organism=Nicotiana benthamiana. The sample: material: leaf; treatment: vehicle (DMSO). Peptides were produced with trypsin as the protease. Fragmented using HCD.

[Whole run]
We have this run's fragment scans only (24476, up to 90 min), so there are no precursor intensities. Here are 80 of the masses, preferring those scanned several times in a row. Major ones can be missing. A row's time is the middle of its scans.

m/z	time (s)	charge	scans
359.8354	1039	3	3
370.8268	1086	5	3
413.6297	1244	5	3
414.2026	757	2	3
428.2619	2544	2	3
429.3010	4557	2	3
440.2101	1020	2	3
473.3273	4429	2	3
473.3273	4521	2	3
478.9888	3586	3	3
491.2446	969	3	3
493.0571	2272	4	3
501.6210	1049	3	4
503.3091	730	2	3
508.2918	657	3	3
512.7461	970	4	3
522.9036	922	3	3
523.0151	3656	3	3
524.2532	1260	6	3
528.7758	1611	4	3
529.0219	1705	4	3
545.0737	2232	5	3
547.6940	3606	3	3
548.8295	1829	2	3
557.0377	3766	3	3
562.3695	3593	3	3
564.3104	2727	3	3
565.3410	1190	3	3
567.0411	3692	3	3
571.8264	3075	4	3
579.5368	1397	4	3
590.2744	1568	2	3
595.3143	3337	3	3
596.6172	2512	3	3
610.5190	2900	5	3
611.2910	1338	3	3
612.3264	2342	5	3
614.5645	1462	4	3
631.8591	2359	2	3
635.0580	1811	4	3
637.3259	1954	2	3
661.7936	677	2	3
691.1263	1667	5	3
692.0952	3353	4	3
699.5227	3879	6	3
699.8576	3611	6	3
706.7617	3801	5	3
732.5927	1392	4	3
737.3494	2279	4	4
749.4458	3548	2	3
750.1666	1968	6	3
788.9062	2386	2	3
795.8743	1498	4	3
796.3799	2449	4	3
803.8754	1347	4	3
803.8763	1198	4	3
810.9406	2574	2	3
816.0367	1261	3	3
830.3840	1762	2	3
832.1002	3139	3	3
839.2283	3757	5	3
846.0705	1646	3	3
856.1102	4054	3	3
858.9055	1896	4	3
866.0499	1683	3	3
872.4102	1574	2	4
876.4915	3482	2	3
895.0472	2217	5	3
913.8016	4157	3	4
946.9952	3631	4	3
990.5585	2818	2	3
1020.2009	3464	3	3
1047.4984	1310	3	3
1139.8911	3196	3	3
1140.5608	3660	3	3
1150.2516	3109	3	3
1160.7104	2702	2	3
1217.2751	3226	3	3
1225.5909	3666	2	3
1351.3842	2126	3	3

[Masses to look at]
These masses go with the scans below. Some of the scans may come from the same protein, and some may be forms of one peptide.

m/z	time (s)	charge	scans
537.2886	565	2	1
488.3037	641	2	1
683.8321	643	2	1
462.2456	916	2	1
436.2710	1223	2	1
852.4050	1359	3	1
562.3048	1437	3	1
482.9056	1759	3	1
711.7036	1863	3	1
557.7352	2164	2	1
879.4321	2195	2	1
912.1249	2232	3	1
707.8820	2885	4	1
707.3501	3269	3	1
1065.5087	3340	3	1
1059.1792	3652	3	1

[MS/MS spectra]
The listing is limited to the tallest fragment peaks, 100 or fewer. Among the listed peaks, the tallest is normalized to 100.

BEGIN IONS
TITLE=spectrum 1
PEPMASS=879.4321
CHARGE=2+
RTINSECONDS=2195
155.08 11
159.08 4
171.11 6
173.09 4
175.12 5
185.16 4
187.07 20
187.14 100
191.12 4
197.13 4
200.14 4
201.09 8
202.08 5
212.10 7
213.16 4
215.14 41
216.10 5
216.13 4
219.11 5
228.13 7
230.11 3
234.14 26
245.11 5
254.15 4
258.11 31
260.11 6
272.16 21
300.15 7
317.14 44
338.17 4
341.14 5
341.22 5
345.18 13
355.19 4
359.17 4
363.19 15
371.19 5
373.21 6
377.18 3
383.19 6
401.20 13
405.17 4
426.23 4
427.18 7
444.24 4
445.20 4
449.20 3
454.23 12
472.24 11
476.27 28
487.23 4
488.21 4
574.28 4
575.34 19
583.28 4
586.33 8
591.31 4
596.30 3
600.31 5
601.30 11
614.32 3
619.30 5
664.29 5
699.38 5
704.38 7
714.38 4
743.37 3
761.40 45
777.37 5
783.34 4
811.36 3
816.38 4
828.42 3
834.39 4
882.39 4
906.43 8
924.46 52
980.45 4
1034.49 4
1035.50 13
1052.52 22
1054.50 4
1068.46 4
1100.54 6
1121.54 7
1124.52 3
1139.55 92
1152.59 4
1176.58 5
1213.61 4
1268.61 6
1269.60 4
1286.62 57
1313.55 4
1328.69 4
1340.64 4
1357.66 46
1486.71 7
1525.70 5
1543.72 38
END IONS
Call: TLGEAFSQYGEVLESK (confidence 99%)
Protein: Glycine-rich RNA-binding protein-like (LOC104249507, Q40425, Nicotiana sylvestris)
Annotated peaks: 159.08: internal GE-CO, 171.11: internal LG, 173.09: internal EA-CO, 185.16: internal VL-CO, 187.07: internal GE, 187.14: a2, 191.12: internal AF-CO, 197.13: b2-H2O, 201.09: internal EA, 213.16: internal VL, 215.14: b2, 216.10: internal SQ, 216.13: y2-H2O, 219.11: internal AF, 234.14: y2, 254.15: b3-H2O, 258.11: internal GEA, 272.16: b3, 300.15: internal LGE, 345.18: y3-H2O, 363.19: y3, 371.19: internal LGEA, 373.21: a4, 383.19: b4-H2O, 401.20: b4, 405.17: internal GEAF, 444.24: a5, 449.20: internal YGEV, 454.23: b5-H2O, 472.24: b5, 476.27: y4, 575.34: y5, 591.31: a6, 601.30: b6-H2O, 619.30: b6, 704.38: y6, 761.40: y7, 816.38: b8-H2O, 834.39: b8, 924.46: y8, 1035.50: y9-NH3, 1052.52: y9, 1121.54: y10-H2O, 1139.55: y10, 1268.61: y11-H2O, 1269.60: y11-NH3, 1286.62: y11, 1340.64: y12-NH3, 1357.66: y12, 1486.71: y13, 1525.70: y14-H2O, 1543.72: y14

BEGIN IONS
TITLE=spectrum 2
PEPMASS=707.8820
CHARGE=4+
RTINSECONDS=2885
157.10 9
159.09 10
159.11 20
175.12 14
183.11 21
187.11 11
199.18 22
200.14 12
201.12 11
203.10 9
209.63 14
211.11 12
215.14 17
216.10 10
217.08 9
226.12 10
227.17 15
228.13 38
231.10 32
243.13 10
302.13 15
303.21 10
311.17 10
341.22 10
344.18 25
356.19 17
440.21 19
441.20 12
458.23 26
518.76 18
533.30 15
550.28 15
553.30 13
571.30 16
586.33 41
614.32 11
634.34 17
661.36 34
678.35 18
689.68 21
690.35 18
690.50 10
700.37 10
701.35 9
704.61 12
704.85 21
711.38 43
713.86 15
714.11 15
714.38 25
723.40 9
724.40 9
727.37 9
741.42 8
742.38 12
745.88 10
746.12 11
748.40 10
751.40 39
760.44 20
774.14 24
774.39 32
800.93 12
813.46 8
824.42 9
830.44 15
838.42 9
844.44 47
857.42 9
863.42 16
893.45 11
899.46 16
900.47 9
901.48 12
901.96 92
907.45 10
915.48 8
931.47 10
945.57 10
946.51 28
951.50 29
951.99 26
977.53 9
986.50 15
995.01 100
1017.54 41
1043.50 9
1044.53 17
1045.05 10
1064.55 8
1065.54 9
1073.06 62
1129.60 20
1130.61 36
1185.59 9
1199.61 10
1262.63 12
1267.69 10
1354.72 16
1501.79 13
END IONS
Call: LNTEILGVSVDSVFSHLAWVQTERK (confidence 99%)
Protein: a variant or close relative of thioredoxin-dependent peroxiredoxin (R9W4N2, Nicotiana benthamiana)
Annotated peaks: 157.10: internal GV, 159.09: immonium W, 159.11: internal VS-CO, 187.11: internal VS, 199.18: internal IL-CO, 200.14: a2, 203.10: internal TE-CO, 211.11: b2-NH3, 215.14: internal EI-CO, 216.10: internal NT, 227.17: internal IL, 228.13: b2, 231.10: internal TE, 243.13: internal EI, 302.13: internal SVD, 303.21: y2, 311.17: b3-H2O, 344.18: internal TEI, 440.21: b4-H2O, 441.20: b4-NH3, 458.23: b4, 533.30: y4, 553.30: b5-H2O, 571.30: b5, 634.34: y10++, 661.36: y5, 723.40: b7-H2O, 724.40: b7-NH3, 741.42: b7, 742.38: y12-H2O++, 751.40: y12++, 760.44: y6, 800.93: y13++, 844.44: y14++, 893.45: y15-NH3++, 901.96: y15++, 946.51: y7, 951.50: y16++, 986.50: y17-NH3++, 995.01: y17++, 1017.54: y8, 1044.53: y18++, 1064.55: y19-NH3++, 1073.06: y19++, 1129.60: y20++, 1130.61: y9, 1267.69: y10, 1354.72: y11, 1501.79: y12

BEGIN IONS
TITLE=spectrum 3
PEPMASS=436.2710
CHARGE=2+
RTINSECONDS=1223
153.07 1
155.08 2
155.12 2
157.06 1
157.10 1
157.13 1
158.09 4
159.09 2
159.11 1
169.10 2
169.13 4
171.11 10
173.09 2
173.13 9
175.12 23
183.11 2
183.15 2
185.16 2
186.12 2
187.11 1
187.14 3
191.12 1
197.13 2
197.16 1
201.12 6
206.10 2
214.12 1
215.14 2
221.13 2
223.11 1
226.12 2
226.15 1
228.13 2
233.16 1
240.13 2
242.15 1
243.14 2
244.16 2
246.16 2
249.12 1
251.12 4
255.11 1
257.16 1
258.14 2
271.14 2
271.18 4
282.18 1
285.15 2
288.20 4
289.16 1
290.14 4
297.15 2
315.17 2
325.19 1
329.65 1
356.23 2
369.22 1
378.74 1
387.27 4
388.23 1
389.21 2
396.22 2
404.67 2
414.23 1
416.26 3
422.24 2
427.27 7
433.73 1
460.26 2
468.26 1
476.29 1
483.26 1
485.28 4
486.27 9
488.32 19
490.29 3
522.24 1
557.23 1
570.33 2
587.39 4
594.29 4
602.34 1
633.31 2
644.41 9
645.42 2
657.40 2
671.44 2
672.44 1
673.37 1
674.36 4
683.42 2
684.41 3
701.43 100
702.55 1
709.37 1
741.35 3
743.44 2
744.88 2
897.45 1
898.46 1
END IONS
Call: GIGGVTVLR (confidence 99%)
Protein: ATP-dependent (S)-NAD(P)H-hydrate dehydratase isoform X1 (LOC107801700, A0AC58SKW5, Nicotiana tabacum)
Annotated peaks: 157.10: internal GV, 158.09: y1-NH3, 171.11: b2, 173.13: internal VT-CO, 175.12: y1, 183.11: internal VT-H2O, 201.12: internal VT, 214.12: internal GGV, 228.13: b3, 240.13: internal GVT-H2O, 257.16: a4, 258.14: internal GVT, 271.18: y2-NH3, 285.15: b4, 288.20: y2, 315.17: internal GGVT, 387.27: y3, 427.27: parent-H2O++, 488.32: y4, 587.39: y5, 644.41: y6, 683.42: y7-H2O, 684.41: y7-NH3, 701.43: y7

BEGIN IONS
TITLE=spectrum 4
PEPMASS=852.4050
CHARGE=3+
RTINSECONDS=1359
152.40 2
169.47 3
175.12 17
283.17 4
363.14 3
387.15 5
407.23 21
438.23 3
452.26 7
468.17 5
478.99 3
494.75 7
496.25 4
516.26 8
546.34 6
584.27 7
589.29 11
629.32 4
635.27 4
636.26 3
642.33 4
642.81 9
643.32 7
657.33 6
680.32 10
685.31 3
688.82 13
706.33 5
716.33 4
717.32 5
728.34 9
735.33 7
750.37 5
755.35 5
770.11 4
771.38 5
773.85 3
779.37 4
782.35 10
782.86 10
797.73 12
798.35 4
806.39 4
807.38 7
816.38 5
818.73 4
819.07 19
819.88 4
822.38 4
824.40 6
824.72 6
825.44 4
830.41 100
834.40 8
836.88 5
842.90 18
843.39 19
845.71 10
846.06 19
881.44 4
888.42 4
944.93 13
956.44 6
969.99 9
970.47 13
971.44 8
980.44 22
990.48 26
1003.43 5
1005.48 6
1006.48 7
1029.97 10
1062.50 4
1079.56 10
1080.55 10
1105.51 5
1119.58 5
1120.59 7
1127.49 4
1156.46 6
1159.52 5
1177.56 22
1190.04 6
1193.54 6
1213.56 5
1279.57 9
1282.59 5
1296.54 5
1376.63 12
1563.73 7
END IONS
Call: KAAEELEKYDPSSDPNVTGDPYK via the M+2 peak (confidence 90%)
Protein: U1 small nuclear ribonucleoprotein 70 kDa (LOC104228336, A0A1U7WWM7, Nicotiana sylvestris)
Annotated peaks: 387.15: internal DPSS, 407.23: y3, 584.27: internal PNVTGD, 589.29: b10++, 642.33: b6, 680.32: y6, 688.82: y13++, 716.33: b13-NH3++, 771.38: b7, 773.85: b14-NH3++, 782.35: b14++, 782.86: b14++ isotope, 822.38: b15-NH3++, 845.71: parent-H2O+++, 846.06: parent-NH3+++, 956.44: y17++, 990.48: y9, 1105.51: y10, 1177.56: b10, 1279.57: y12, 1376.63: y13, 1563.73: b14

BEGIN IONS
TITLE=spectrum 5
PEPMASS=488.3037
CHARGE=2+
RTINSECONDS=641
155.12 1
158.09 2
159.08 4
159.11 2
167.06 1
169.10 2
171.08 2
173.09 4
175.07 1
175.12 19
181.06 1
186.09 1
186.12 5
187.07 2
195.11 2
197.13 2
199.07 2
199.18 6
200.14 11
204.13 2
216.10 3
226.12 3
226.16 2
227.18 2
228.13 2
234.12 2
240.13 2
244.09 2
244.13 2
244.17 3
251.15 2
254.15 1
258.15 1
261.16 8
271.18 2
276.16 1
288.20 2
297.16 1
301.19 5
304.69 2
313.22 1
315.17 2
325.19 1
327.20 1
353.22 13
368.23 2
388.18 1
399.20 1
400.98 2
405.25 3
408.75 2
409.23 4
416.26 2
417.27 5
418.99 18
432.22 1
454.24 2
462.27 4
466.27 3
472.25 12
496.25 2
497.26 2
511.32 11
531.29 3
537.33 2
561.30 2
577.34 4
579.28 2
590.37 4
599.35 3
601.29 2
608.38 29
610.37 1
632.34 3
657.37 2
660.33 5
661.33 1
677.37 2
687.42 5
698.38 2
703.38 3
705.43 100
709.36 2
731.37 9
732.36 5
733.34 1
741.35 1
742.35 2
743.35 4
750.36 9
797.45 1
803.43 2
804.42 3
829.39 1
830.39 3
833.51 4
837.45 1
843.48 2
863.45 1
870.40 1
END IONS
Call: AAKPPPIGPK (confidence 99%)
Protein: Photosystem I reaction center subunit IV A, chloroplastic (PSAEA, Q41228, Nicotiana sylvestris) (or a close relative)
Annotated peaks: 195.11: internal PP, 200.14: internal AK, 226.16: y2-H2O, 244.17: y2, 254.15: b3-NH3, 271.18: b3, 301.19: y3, 304.69: y6++, 353.22: y7++, 368.23: b4, 405.25: internal PPPI, 408.75: y8-NH3++, 417.27: y8++, 462.27: internal PPPIG, 511.32: y5, 608.38: y6, 705.43: y7
Looks chimeric with: NEAEDQIR (2+, m/z 487.73): 175.12: y1, 244.09: b2, 288.20: y2, 416.26: y3, 531.29: y4, 660.33: y5, 731.37: y6

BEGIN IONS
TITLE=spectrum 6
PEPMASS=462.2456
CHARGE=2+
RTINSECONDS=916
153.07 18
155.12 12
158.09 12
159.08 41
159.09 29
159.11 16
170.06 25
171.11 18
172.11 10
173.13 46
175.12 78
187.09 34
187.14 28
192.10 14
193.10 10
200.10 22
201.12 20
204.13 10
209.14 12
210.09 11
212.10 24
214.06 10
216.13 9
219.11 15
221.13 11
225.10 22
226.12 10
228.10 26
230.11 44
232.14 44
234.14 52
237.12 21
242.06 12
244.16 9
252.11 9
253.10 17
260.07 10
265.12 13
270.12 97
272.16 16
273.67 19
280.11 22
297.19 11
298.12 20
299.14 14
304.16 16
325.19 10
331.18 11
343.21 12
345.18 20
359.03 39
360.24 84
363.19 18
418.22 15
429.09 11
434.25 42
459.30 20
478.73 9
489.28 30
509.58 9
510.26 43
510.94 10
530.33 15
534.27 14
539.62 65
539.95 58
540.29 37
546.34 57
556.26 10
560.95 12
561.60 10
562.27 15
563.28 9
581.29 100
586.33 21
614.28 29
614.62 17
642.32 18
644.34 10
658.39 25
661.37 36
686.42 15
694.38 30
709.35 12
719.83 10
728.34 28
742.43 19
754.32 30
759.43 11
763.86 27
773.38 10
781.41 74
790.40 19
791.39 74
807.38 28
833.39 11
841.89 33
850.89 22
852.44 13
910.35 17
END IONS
Call: AASLAFESK (confidence 99%)
Protein: ATP-dependent (S)-NAD(P)H-hydrate dehydratase isoform X1 (LOC107801700, A0AC58SKW5, Nicotiana tabacum)
Annotated peaks: 212.10: b3-H2O, 216.13: y2-H2O, 230.11: b3, 234.14: y2, 325.19: b4-H2O, 345.18: y3-H2O, 363.19: y3, 418.22: y8-NH3++, 510.26: y4, 563.28: y5-H2O, 581.29: y5, 694.38: y6, 781.41: y7, 852.44: y8

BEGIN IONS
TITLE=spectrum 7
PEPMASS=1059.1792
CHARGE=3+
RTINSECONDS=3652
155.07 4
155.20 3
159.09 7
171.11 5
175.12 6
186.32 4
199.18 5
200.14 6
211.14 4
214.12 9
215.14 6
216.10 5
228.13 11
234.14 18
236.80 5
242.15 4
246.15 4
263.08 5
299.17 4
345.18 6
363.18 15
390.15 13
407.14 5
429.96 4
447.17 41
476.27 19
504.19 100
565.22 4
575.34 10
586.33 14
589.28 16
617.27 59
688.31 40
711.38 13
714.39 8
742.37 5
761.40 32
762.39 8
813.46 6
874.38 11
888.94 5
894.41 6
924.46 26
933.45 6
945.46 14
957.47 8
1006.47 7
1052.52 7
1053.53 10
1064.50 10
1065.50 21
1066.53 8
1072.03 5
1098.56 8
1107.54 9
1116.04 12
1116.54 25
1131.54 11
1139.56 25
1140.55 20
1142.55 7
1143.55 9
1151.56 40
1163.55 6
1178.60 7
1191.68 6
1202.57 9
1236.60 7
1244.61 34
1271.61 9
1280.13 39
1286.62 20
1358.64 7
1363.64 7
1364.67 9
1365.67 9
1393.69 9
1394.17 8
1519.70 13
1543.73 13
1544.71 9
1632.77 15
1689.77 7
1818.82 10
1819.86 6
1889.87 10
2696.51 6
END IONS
Against scan 1, this peptide measures about 1417.67 Da heavier. Recurring here: that scan's y4, y5, y7, y8, y9, y10, y11 and y14. Moved by the same mass: scan 1's b2 to 1632.77 (b15 here), b5 to 1889.87 (b18 here).
Call: C[+39.9949]FVGGLAWATTDRTLGEAFSQYGEVLESK (confidence 70%)
Protein: Glycine-rich RNA-binding protein-like (LOC104249507, Q40425, Nicotiana sylvestris), if the peptide is right
Annotated peaks: 159.09: immonium W, 171.11: internal GL, 214.12: internal VGG, 215.14: internal TL, 216.10: internal SQ, 228.13: internal GGL, 234.14: y2, 242.15: internal GLA, 263.08: a2, 299.17: internal GGLA, 345.18: y3-H2O, 363.18: y3, 390.15: b3, 447.17: b4, 476.27: y4, 504.19: b5, 575.34: y5, 589.28: a6, 617.27: b6, 688.31: b7, 761.40: y7, 874.38: b8, 924.46: y8, 945.46: b18++, 957.47: y17++, 1006.47: y18-NH3++, 1052.52: y9, 1065.50: y19++, 1107.54: y20-NH3++, 1116.04: y20++, 1116.54: y20++ isotope, 1139.56: y10, 1142.55: y21-H2O++, 1151.56: y21++, 1244.61: y22++, 1271.61: y23-NH3++, 1280.13: y23++, 1286.62: y11, 1393.69: y26++, 1519.70: b14, 1543.73: y14, 1632.77: b15, 1689.77: b16, 1818.82: b17, 1889.87: b18

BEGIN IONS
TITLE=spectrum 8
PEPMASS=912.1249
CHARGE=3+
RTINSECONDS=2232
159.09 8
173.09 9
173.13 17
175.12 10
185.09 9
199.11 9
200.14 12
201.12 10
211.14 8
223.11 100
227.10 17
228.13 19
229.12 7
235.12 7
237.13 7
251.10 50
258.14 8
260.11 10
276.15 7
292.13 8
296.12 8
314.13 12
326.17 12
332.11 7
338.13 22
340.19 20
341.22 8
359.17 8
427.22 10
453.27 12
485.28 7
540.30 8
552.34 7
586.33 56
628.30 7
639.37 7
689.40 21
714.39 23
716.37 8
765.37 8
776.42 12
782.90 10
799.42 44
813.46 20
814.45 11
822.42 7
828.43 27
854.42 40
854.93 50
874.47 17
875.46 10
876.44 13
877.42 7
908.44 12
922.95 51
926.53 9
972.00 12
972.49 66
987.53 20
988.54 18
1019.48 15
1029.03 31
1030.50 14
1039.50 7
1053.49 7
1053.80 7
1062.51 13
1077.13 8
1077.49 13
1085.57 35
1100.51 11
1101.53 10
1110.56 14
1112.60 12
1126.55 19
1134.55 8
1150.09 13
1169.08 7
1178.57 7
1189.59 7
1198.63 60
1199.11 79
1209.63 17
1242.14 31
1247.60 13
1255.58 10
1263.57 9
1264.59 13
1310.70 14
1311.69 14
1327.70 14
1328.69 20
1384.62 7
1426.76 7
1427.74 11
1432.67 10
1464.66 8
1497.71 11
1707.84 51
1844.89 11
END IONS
Call: SYSPELIVHPILEESYSIRDEEK via the M+1 peak (confidence 99%)
Protein: ATP-dependent (S)-NAD(P)H-hydrate dehydratase isoform X1 (LOC107801700, A0AC58SKW5, Nicotiana tabacum)
Annotated peaks: 223.11: a2, 251.10: b2, 258.14: y2-H2O, 276.15: y2, 296.12: internal SPE-H2O, 314.13: internal SPE, 338.13: b3, 340.19: internal PEL, 427.22: internal SPEL, 453.27: internal PELI, 552.34: internal PELIV, 628.30: y10++, 689.40: internal PELIVH, 799.42: y20+++, 828.43: y21+++, 854.42: y14++, 854.93: y14++ isotope, 876.44: y7, 922.95: y15++, 972.49: y16++, 1029.03: y17++, 1039.50: y8, 1085.57: y18++, 1126.55: y9, 1150.09: y19++, 1198.63: y20++, 1242.14: y21++, 1255.58: y10, 1384.62: y11, 1497.71: y12, 1707.84: y14, 1844.89: y15

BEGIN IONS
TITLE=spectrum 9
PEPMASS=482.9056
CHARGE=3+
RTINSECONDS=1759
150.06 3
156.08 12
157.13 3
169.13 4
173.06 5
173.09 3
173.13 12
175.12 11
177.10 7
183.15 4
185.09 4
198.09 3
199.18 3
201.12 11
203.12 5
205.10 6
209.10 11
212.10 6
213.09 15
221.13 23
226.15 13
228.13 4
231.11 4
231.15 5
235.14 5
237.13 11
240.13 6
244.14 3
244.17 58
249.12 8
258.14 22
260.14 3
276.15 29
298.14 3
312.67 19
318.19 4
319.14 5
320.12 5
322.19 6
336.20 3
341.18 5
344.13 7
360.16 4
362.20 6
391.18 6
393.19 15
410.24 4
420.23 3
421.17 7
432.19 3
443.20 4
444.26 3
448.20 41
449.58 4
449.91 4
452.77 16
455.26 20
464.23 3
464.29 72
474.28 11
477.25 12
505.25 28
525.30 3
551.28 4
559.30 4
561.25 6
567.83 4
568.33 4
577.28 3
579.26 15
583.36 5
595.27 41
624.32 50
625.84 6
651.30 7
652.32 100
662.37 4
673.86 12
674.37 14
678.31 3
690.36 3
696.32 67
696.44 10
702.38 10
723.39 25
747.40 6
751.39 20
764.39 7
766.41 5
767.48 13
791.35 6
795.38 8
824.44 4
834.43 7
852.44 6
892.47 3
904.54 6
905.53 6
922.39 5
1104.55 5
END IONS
Call: SRGFGFVTFGDEK (confidence 99%)
Protein: Glycine-rich RNA-binding protein-like (LOC104249507, Q40425, Nicotiana sylvestris)
Annotated peaks: 244.14: b2, 258.14: y2-H2O, 276.15: y2, 298.14: y5++, 320.12: internal FGD, 391.18: y3, 421.17: internal TFGD, 448.20: y4, 505.25: b5, 577.28: b11-H2O++, 595.27: y5, 624.32: a6, 652.32: b6, 678.31: y6-H2O, 696.32: y6, 723.39: a7, 751.39: b7, 795.38: y7, 824.44: a8, 834.43: b8-H2O, 852.44: b8
Looks chimeric with: DGMKFPDMVHALKPNPK (4+, m/z 482.00): 173.06: b2, 244.17: y2, 432.19: b4, 455.26: y4, 579.26: b5, 583.36: y5, 696.44: y6, 767.48: y7, 904.54: y8

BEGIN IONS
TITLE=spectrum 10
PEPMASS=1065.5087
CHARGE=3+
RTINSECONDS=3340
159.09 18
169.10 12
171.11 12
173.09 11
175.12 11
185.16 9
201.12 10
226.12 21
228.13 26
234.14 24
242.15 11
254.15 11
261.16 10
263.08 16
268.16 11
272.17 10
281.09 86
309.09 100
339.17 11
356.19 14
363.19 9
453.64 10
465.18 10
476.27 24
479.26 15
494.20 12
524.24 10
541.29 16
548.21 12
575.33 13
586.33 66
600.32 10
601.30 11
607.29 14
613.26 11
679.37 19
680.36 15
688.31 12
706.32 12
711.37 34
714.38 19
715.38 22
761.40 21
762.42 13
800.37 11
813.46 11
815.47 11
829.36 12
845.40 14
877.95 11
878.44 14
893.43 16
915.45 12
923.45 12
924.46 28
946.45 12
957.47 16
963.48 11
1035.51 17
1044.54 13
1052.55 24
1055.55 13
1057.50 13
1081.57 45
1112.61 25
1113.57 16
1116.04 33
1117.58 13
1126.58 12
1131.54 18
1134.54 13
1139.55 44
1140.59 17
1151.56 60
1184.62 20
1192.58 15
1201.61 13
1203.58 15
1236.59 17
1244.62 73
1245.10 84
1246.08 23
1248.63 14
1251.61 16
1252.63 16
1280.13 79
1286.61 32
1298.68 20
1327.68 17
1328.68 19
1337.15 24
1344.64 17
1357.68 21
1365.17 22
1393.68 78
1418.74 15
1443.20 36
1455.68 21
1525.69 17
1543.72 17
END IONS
Call: C[+57.0215]FVGGLAWATTDRTLGEAFSQYGEVLESK via the M+2 peak (confidence 90%)
Protein: Glycine-rich RNA-binding protein-like (LOC104249507, Q40425, Nicotiana sylvestris)
Annotated peaks: 159.09: immonium W, 173.09: y3-H2O++, 228.13: internal GGL, 234.14: y2, 242.15: internal GLA, 363.19: y3, 476.27: y4, 575.33: y5, 761.40: y7, 845.40: b16-NH3++, 924.46: y8, 957.47: y17++, 1035.51: y9-NH3, 1116.04: y20++, 1139.55: y10, 1151.56: y21++, 1236.59: b23-NH3++, 1244.62: y22++, 1245.10: b23++, 1280.13: y23++, 1286.61: y11, 1327.68: y24-H2O++, 1357.68: y12, 1365.17: y25++, 1393.68: y26++, 1443.20: y27++, 1525.69: y14-H2O, 1543.72: y14

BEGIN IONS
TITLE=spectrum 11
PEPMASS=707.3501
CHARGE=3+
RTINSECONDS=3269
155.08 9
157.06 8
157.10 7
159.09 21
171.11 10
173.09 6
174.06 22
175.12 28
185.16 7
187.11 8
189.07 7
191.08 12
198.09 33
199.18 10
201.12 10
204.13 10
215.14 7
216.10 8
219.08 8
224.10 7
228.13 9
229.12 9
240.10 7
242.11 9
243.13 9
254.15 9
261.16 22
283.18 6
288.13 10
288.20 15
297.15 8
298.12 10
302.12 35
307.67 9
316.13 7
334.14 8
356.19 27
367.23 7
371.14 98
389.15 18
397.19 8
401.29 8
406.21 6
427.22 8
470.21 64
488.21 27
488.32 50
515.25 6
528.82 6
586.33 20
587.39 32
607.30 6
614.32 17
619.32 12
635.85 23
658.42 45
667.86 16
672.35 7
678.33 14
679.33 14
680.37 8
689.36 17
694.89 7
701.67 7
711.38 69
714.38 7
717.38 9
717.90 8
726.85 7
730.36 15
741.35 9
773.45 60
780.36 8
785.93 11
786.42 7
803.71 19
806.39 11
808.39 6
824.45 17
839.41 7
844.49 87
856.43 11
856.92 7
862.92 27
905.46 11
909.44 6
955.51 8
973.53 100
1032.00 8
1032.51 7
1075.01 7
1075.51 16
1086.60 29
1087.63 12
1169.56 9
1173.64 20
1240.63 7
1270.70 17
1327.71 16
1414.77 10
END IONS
Call: [+42.0106]-MQSVMSSGPSLEADAVSILR (confidence 99%)
Protein: ATP-dependent (S)-NAD(P)H-hydrate dehydratase isoform X1 (LOC107801700, A0AC58SKW5, Nicotiana tabacum)
Annotated peaks: 155.08: internal GP, 171.11: internal AV, 174.06: b1, 175.12: y1, 187.11: internal SV, 191.08: internal MS-CO, 198.09: internal QS-H2O, 201.12: internal SL, 215.14: internal LE-CO, 216.10: internal QS, 219.08: internal MS, 224.10: internal SGP-H2O, 242.11: internal SGP, 243.13: internal LE, 288.20: y2, 302.12: b2, 371.14: b3-H2O, 389.15: b3, 401.29: y3, 427.22: internal PSLE, 470.21: b4-H2O, 488.21: b4, 488.32: y4, 587.39: y5, 635.85: y12++, 658.42: y6, 701.67: parent-NH3+++, 773.45: y7, 844.49: y8, 955.51: y9-H2O, 973.53: y9, 1086.60: y10, 1173.64: y11, 1270.70: y12, 1327.71: y13, 1414.77: y14

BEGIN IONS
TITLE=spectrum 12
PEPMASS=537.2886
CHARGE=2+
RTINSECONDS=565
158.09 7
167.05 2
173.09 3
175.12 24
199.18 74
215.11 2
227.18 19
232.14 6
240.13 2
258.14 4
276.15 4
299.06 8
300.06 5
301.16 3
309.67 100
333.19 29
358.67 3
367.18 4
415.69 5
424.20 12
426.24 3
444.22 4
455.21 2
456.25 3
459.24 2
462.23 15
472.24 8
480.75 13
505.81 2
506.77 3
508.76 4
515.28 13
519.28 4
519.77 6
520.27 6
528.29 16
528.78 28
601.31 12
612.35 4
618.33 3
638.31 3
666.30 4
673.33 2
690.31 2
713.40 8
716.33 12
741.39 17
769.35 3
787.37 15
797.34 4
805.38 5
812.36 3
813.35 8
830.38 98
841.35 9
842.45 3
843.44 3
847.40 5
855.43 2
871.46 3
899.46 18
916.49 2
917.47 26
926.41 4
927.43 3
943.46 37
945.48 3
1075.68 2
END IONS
Call: IINDRETGR (confidence 99%)
Protein: Glycine-rich RNA-binding protein-like (LOC104249507, Q40425, Nicotiana sylvestris)
Annotated peaks: 158.09: y1-NH3, 175.12: y1, 199.18: a2, 215.11: y2-NH3, 227.18: b2, 232.14: y2, 301.16: y5-NH3++, 309.67: y5++, 333.19: y3, 358.67: y6-NH3++, 367.18: y6++, 415.69: y7-NH3++, 424.20: y7++, 444.22: y4-H2O, 456.25: b4, 462.23: y4, 472.24: y8-NH3++, 480.75: y8++, 528.29: parent-H2O++, 528.78: parent-NH3++, 601.31: y5-NH3, 612.35: b5, 618.33: y5, 713.40: a6, 716.33: y6-NH3, 741.39: b6, 830.38: y7-NH3, 847.40: y7, 871.46: a8, 899.46: b8, 943.46: y8-NH3

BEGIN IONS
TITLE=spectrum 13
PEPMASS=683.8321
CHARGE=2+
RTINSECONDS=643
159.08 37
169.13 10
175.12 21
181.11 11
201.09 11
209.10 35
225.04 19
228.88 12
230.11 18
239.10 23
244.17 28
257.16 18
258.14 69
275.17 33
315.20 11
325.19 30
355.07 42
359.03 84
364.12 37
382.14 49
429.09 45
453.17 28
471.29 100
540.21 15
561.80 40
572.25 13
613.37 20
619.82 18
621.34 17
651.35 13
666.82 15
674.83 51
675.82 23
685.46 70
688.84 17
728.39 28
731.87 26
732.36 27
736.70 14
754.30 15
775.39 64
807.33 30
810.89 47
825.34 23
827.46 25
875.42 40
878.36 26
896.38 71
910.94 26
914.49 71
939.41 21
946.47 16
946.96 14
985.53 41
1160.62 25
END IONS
Call: EDHASVDAAPVQK (confidence 99%)
Protein: a variant or close relative of Proton pump-interactor 1-like isoform X1 (LOC104210171, A0A1U7USU9, Nicotiana sylvestris)
Annotated peaks: 159.08: internal AS, 181.11: internal HA-CO, 209.10: internal HA, 257.16: y2-H2O, 258.14: y2-NH3, 275.17: y2, 325.19: internal PVQ, 364.12: b3-H2O, 382.14: b3, 453.17: b4, 471.29: y4, 540.21: b5, 561.80: y11++, 613.37: y6, 674.83: parent-H2O++, 728.39: y7, 754.30: b7, 807.33: b8-H2O, 825.34: b8, 827.46: y8, 878.36: b9-H2O, 896.38: b9, 914.49: y9, 985.53: y10

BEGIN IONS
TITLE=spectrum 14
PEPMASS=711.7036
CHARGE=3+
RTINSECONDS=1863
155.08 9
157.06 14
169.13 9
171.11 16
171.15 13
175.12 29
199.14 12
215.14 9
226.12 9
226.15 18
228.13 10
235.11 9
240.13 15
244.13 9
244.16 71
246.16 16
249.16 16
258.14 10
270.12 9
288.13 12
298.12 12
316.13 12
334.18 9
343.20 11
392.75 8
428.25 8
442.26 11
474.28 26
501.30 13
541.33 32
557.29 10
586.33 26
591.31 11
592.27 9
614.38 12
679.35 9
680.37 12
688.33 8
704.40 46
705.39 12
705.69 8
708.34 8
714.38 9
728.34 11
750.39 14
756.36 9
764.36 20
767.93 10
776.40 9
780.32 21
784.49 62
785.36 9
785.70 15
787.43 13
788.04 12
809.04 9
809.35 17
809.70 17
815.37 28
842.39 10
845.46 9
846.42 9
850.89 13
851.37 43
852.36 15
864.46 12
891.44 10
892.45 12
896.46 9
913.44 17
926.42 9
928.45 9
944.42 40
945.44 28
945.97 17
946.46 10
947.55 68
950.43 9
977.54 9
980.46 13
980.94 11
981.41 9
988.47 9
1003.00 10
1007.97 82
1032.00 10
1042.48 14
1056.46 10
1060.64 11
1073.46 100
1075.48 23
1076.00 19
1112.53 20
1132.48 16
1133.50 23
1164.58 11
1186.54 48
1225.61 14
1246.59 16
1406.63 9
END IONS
Call: KDVVDEEEEIYGLEKIPK (confidence 99%)
Protein: Proton pump-interactor 1-like isoform X1 (LOC104210171, A0A1U7USU9, Nicotiana sylvestris)
Annotated peaks: 226.12: b2-H2O, 226.15: y2-H2O, 244.13: b2, 244.16: y2, 334.18: internal IYG, 343.20: b3, 392.75: y7++, 442.26: b4, 474.28: y8++, 557.29: b5, 586.33: y10-H2O++, 614.38: y5, 784.49: y7, 815.37: b7, 846.42: y14++, 944.42: b8, 947.55: y8, 1003.00: y17++, 1060.64: y9, 1073.46: b9, 1186.54: b10, 1406.63: b12

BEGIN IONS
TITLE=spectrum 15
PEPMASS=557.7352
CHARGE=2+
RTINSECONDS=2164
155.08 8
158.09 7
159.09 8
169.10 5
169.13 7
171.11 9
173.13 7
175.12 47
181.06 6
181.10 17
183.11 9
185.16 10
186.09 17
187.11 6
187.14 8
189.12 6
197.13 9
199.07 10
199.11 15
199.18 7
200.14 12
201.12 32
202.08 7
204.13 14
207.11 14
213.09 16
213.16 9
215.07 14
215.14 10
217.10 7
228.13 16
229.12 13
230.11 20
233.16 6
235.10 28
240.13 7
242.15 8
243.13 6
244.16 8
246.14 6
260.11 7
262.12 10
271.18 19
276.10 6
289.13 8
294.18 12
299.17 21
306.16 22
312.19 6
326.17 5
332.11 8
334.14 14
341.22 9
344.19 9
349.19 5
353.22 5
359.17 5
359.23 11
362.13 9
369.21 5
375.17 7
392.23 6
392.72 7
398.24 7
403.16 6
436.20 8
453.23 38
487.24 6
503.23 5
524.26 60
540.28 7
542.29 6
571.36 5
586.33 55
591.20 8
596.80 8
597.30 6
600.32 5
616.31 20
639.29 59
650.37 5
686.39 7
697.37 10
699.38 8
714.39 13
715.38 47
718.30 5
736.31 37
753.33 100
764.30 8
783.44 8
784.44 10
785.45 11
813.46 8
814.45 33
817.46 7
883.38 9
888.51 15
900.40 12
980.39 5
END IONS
Call: [+42.0106]-GDFNDAFMR (confidence 99%)
Protein: U1 small nuclear ribonucleoprotein 70 kDa (LOC104228336, A0A1U7WWM7, Nicotiana sylvestris)
Annotated peaks: 158.09: y1-NH3, 175.12: y1, 215.07: b2, 289.13: y2-NH3, 306.16: y2, 334.14: a3, 362.13: b3, 436.20: y3-NH3, 453.23: y3, 524.26: y4, 591.20: b5, 639.29: y5, 736.31: y6-NH3, 753.33: y6, 883.38: y7-NH3, 900.40: y7

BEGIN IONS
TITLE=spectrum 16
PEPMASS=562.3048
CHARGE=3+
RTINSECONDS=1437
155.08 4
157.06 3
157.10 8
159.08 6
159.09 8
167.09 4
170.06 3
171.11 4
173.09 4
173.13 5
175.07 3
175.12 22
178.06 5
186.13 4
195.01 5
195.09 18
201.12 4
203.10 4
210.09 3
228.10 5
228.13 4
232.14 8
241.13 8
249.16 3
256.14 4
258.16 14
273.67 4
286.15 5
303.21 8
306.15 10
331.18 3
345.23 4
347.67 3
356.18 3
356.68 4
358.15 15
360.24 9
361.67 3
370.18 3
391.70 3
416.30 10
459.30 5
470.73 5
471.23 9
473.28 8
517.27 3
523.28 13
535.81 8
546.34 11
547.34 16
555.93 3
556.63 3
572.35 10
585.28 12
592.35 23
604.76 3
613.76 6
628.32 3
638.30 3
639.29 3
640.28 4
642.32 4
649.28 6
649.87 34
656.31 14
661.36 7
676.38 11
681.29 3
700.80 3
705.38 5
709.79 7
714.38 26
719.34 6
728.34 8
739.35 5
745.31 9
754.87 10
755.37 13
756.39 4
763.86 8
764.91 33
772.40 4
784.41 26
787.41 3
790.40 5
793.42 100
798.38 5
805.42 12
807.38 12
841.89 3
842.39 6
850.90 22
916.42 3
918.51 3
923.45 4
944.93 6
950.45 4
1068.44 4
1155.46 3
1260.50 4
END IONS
Call: VGTEDVNRE[+14.0157]VVQIGR (confidence 40%) or VGTEDVNR[+14.0157]EVVQIGR (confidence 25%) or VGTED[+14.0157]VNREVVQIGR (confidence 20%)
The peaks do not settle the modification site.
Protein: U1 small nuclear ribonucleoprotein 70 kDa (LOC104228336, A0A1U7WWM7, Nicotiana sylvestris)
Annotated peaks for the leading candidate: 157.10: b2, 175.12: y1, 232.14: y2, 345.23: y3, 473.28: y4, 556.63: parent-NH3+++, 572.35: y5, 592.35: y10++, 649.87: y11++, 705.38: y12-H2O++, 714.38: y12++, 756.39: y13-NH3++, 764.91: y13++, 784.41: y14-H2O++, 793.42: y14++

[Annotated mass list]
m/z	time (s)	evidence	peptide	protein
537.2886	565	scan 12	IINDRETGR	Glycine-rich RNA-binding protein-like (Q40425)
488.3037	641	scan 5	AAKPPPIGPK	PSAEA (or a close relative)
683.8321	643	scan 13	EDHASVDAAPVQK	a variant or close relative of Proton pump-interactor 1-like isoform X1 (A0A1U7USU9)
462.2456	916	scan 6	AASLAFESK	ATP-dependent (S)-NAD(P)H-hydrate dehydratase isoform X1 (A0AC58SKW5)
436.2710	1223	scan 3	GIGGVTVLR	ATP-dependent (S)-NAD(P)H-hydrate dehydratase isoform X1 (A0AC58SKW5)
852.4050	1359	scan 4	KAAEELEKYDPSSDPNVTGDPYK via the M+2 peak	U1 small nuclear ribonucleoprotein 70 kDa (A0A1U7WWM7)
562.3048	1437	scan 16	VGTEDVNRE[+14.0157]VVQIGR (site uncertain)	U1 small nuclear ribonucleoprotein 70 kDa (A0A1U7WWM7)
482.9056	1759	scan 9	SRGFGFVTFGDEK	Glycine-rich RNA-binding protein-like (Q40425)
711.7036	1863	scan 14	KDVVDEEEEIYGLEKIPK	Proton pump-interactor 1-like isoform X1 (A0A1U7USU9)
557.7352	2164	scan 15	[+42.0106]-GDFNDAFMR	U1 small nuclear ribonucleoprotein 70 kDa (A0A1U7WWM7)
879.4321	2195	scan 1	TLGEAFSQYGEVLESK	Glycine-rich RNA-binding protein-like (Q40425)
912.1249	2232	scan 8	SYSPELIVHPILEESYSIRDEEK via the M+1 peak	ATP-dependent (S)-NAD(P)H-hydrate dehydratase isoform X1 (A0AC58SKW5)
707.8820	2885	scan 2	LNTEILGVSVDSVFSHLAWVQTERK	a variant or close relative of thioredoxin-dependent peroxiredoxin (R9W4N2)
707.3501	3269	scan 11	[+42.0106]-MQSVMSSGPSLEADAVSILR	ATP-dependent (S)-NAD(P)H-hydrate dehydratase isoform X1 (A0AC58SKW5)
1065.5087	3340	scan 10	C[+57.0215]FVGGLAWATTDRTLGEAFSQYGEVLESK via the M+2 peak	Glycine-rich RNA-binding protein-like (Q40425)
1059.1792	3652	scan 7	C[+39.9949]FVGGLAWATTDRTLGEAFSQYGEVLESK (uncertain)	Glycine-rich RNA-binding protein-like (Q40425), if the peptide is right

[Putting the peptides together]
- Scans 1, 9, 10 and 12: 4 peptides of Glycine-rich RNA-binding protein-like (LOC104249507, Q40425, Nicotiana sylvestris). These scans cover residues 8-58 of its 165 residues. Scan 7 may belong here too.
- Scans 3, 6, 8 and 11: 4 peptides of ATP-dependent (S)-NAD(P)H-hydrate dehydratase isoform X1 (LOC107801700, A0AC58SKW5, Nicotiana tabacum). These scans cover residues 41-60, 120-142, 252-260 and 331-339 of its 362 residues.
- Scans 4, 15 and 16: 3 peptides of U1 small nuclear ribonucleoprotein 70 kDa (LOC104228336, A0A1U7WWM7, Nicotiana sylvestris). These scans cover residues 2-10, 115-137 and 235-249 of its 473 residues.
- Scans 13 and 14: 2 peptides of Proton pump-interactor 1-like isoform X1 (LOC104210171, A0A1U7USU9, Nicotiana sylvestris) or of its close relatives.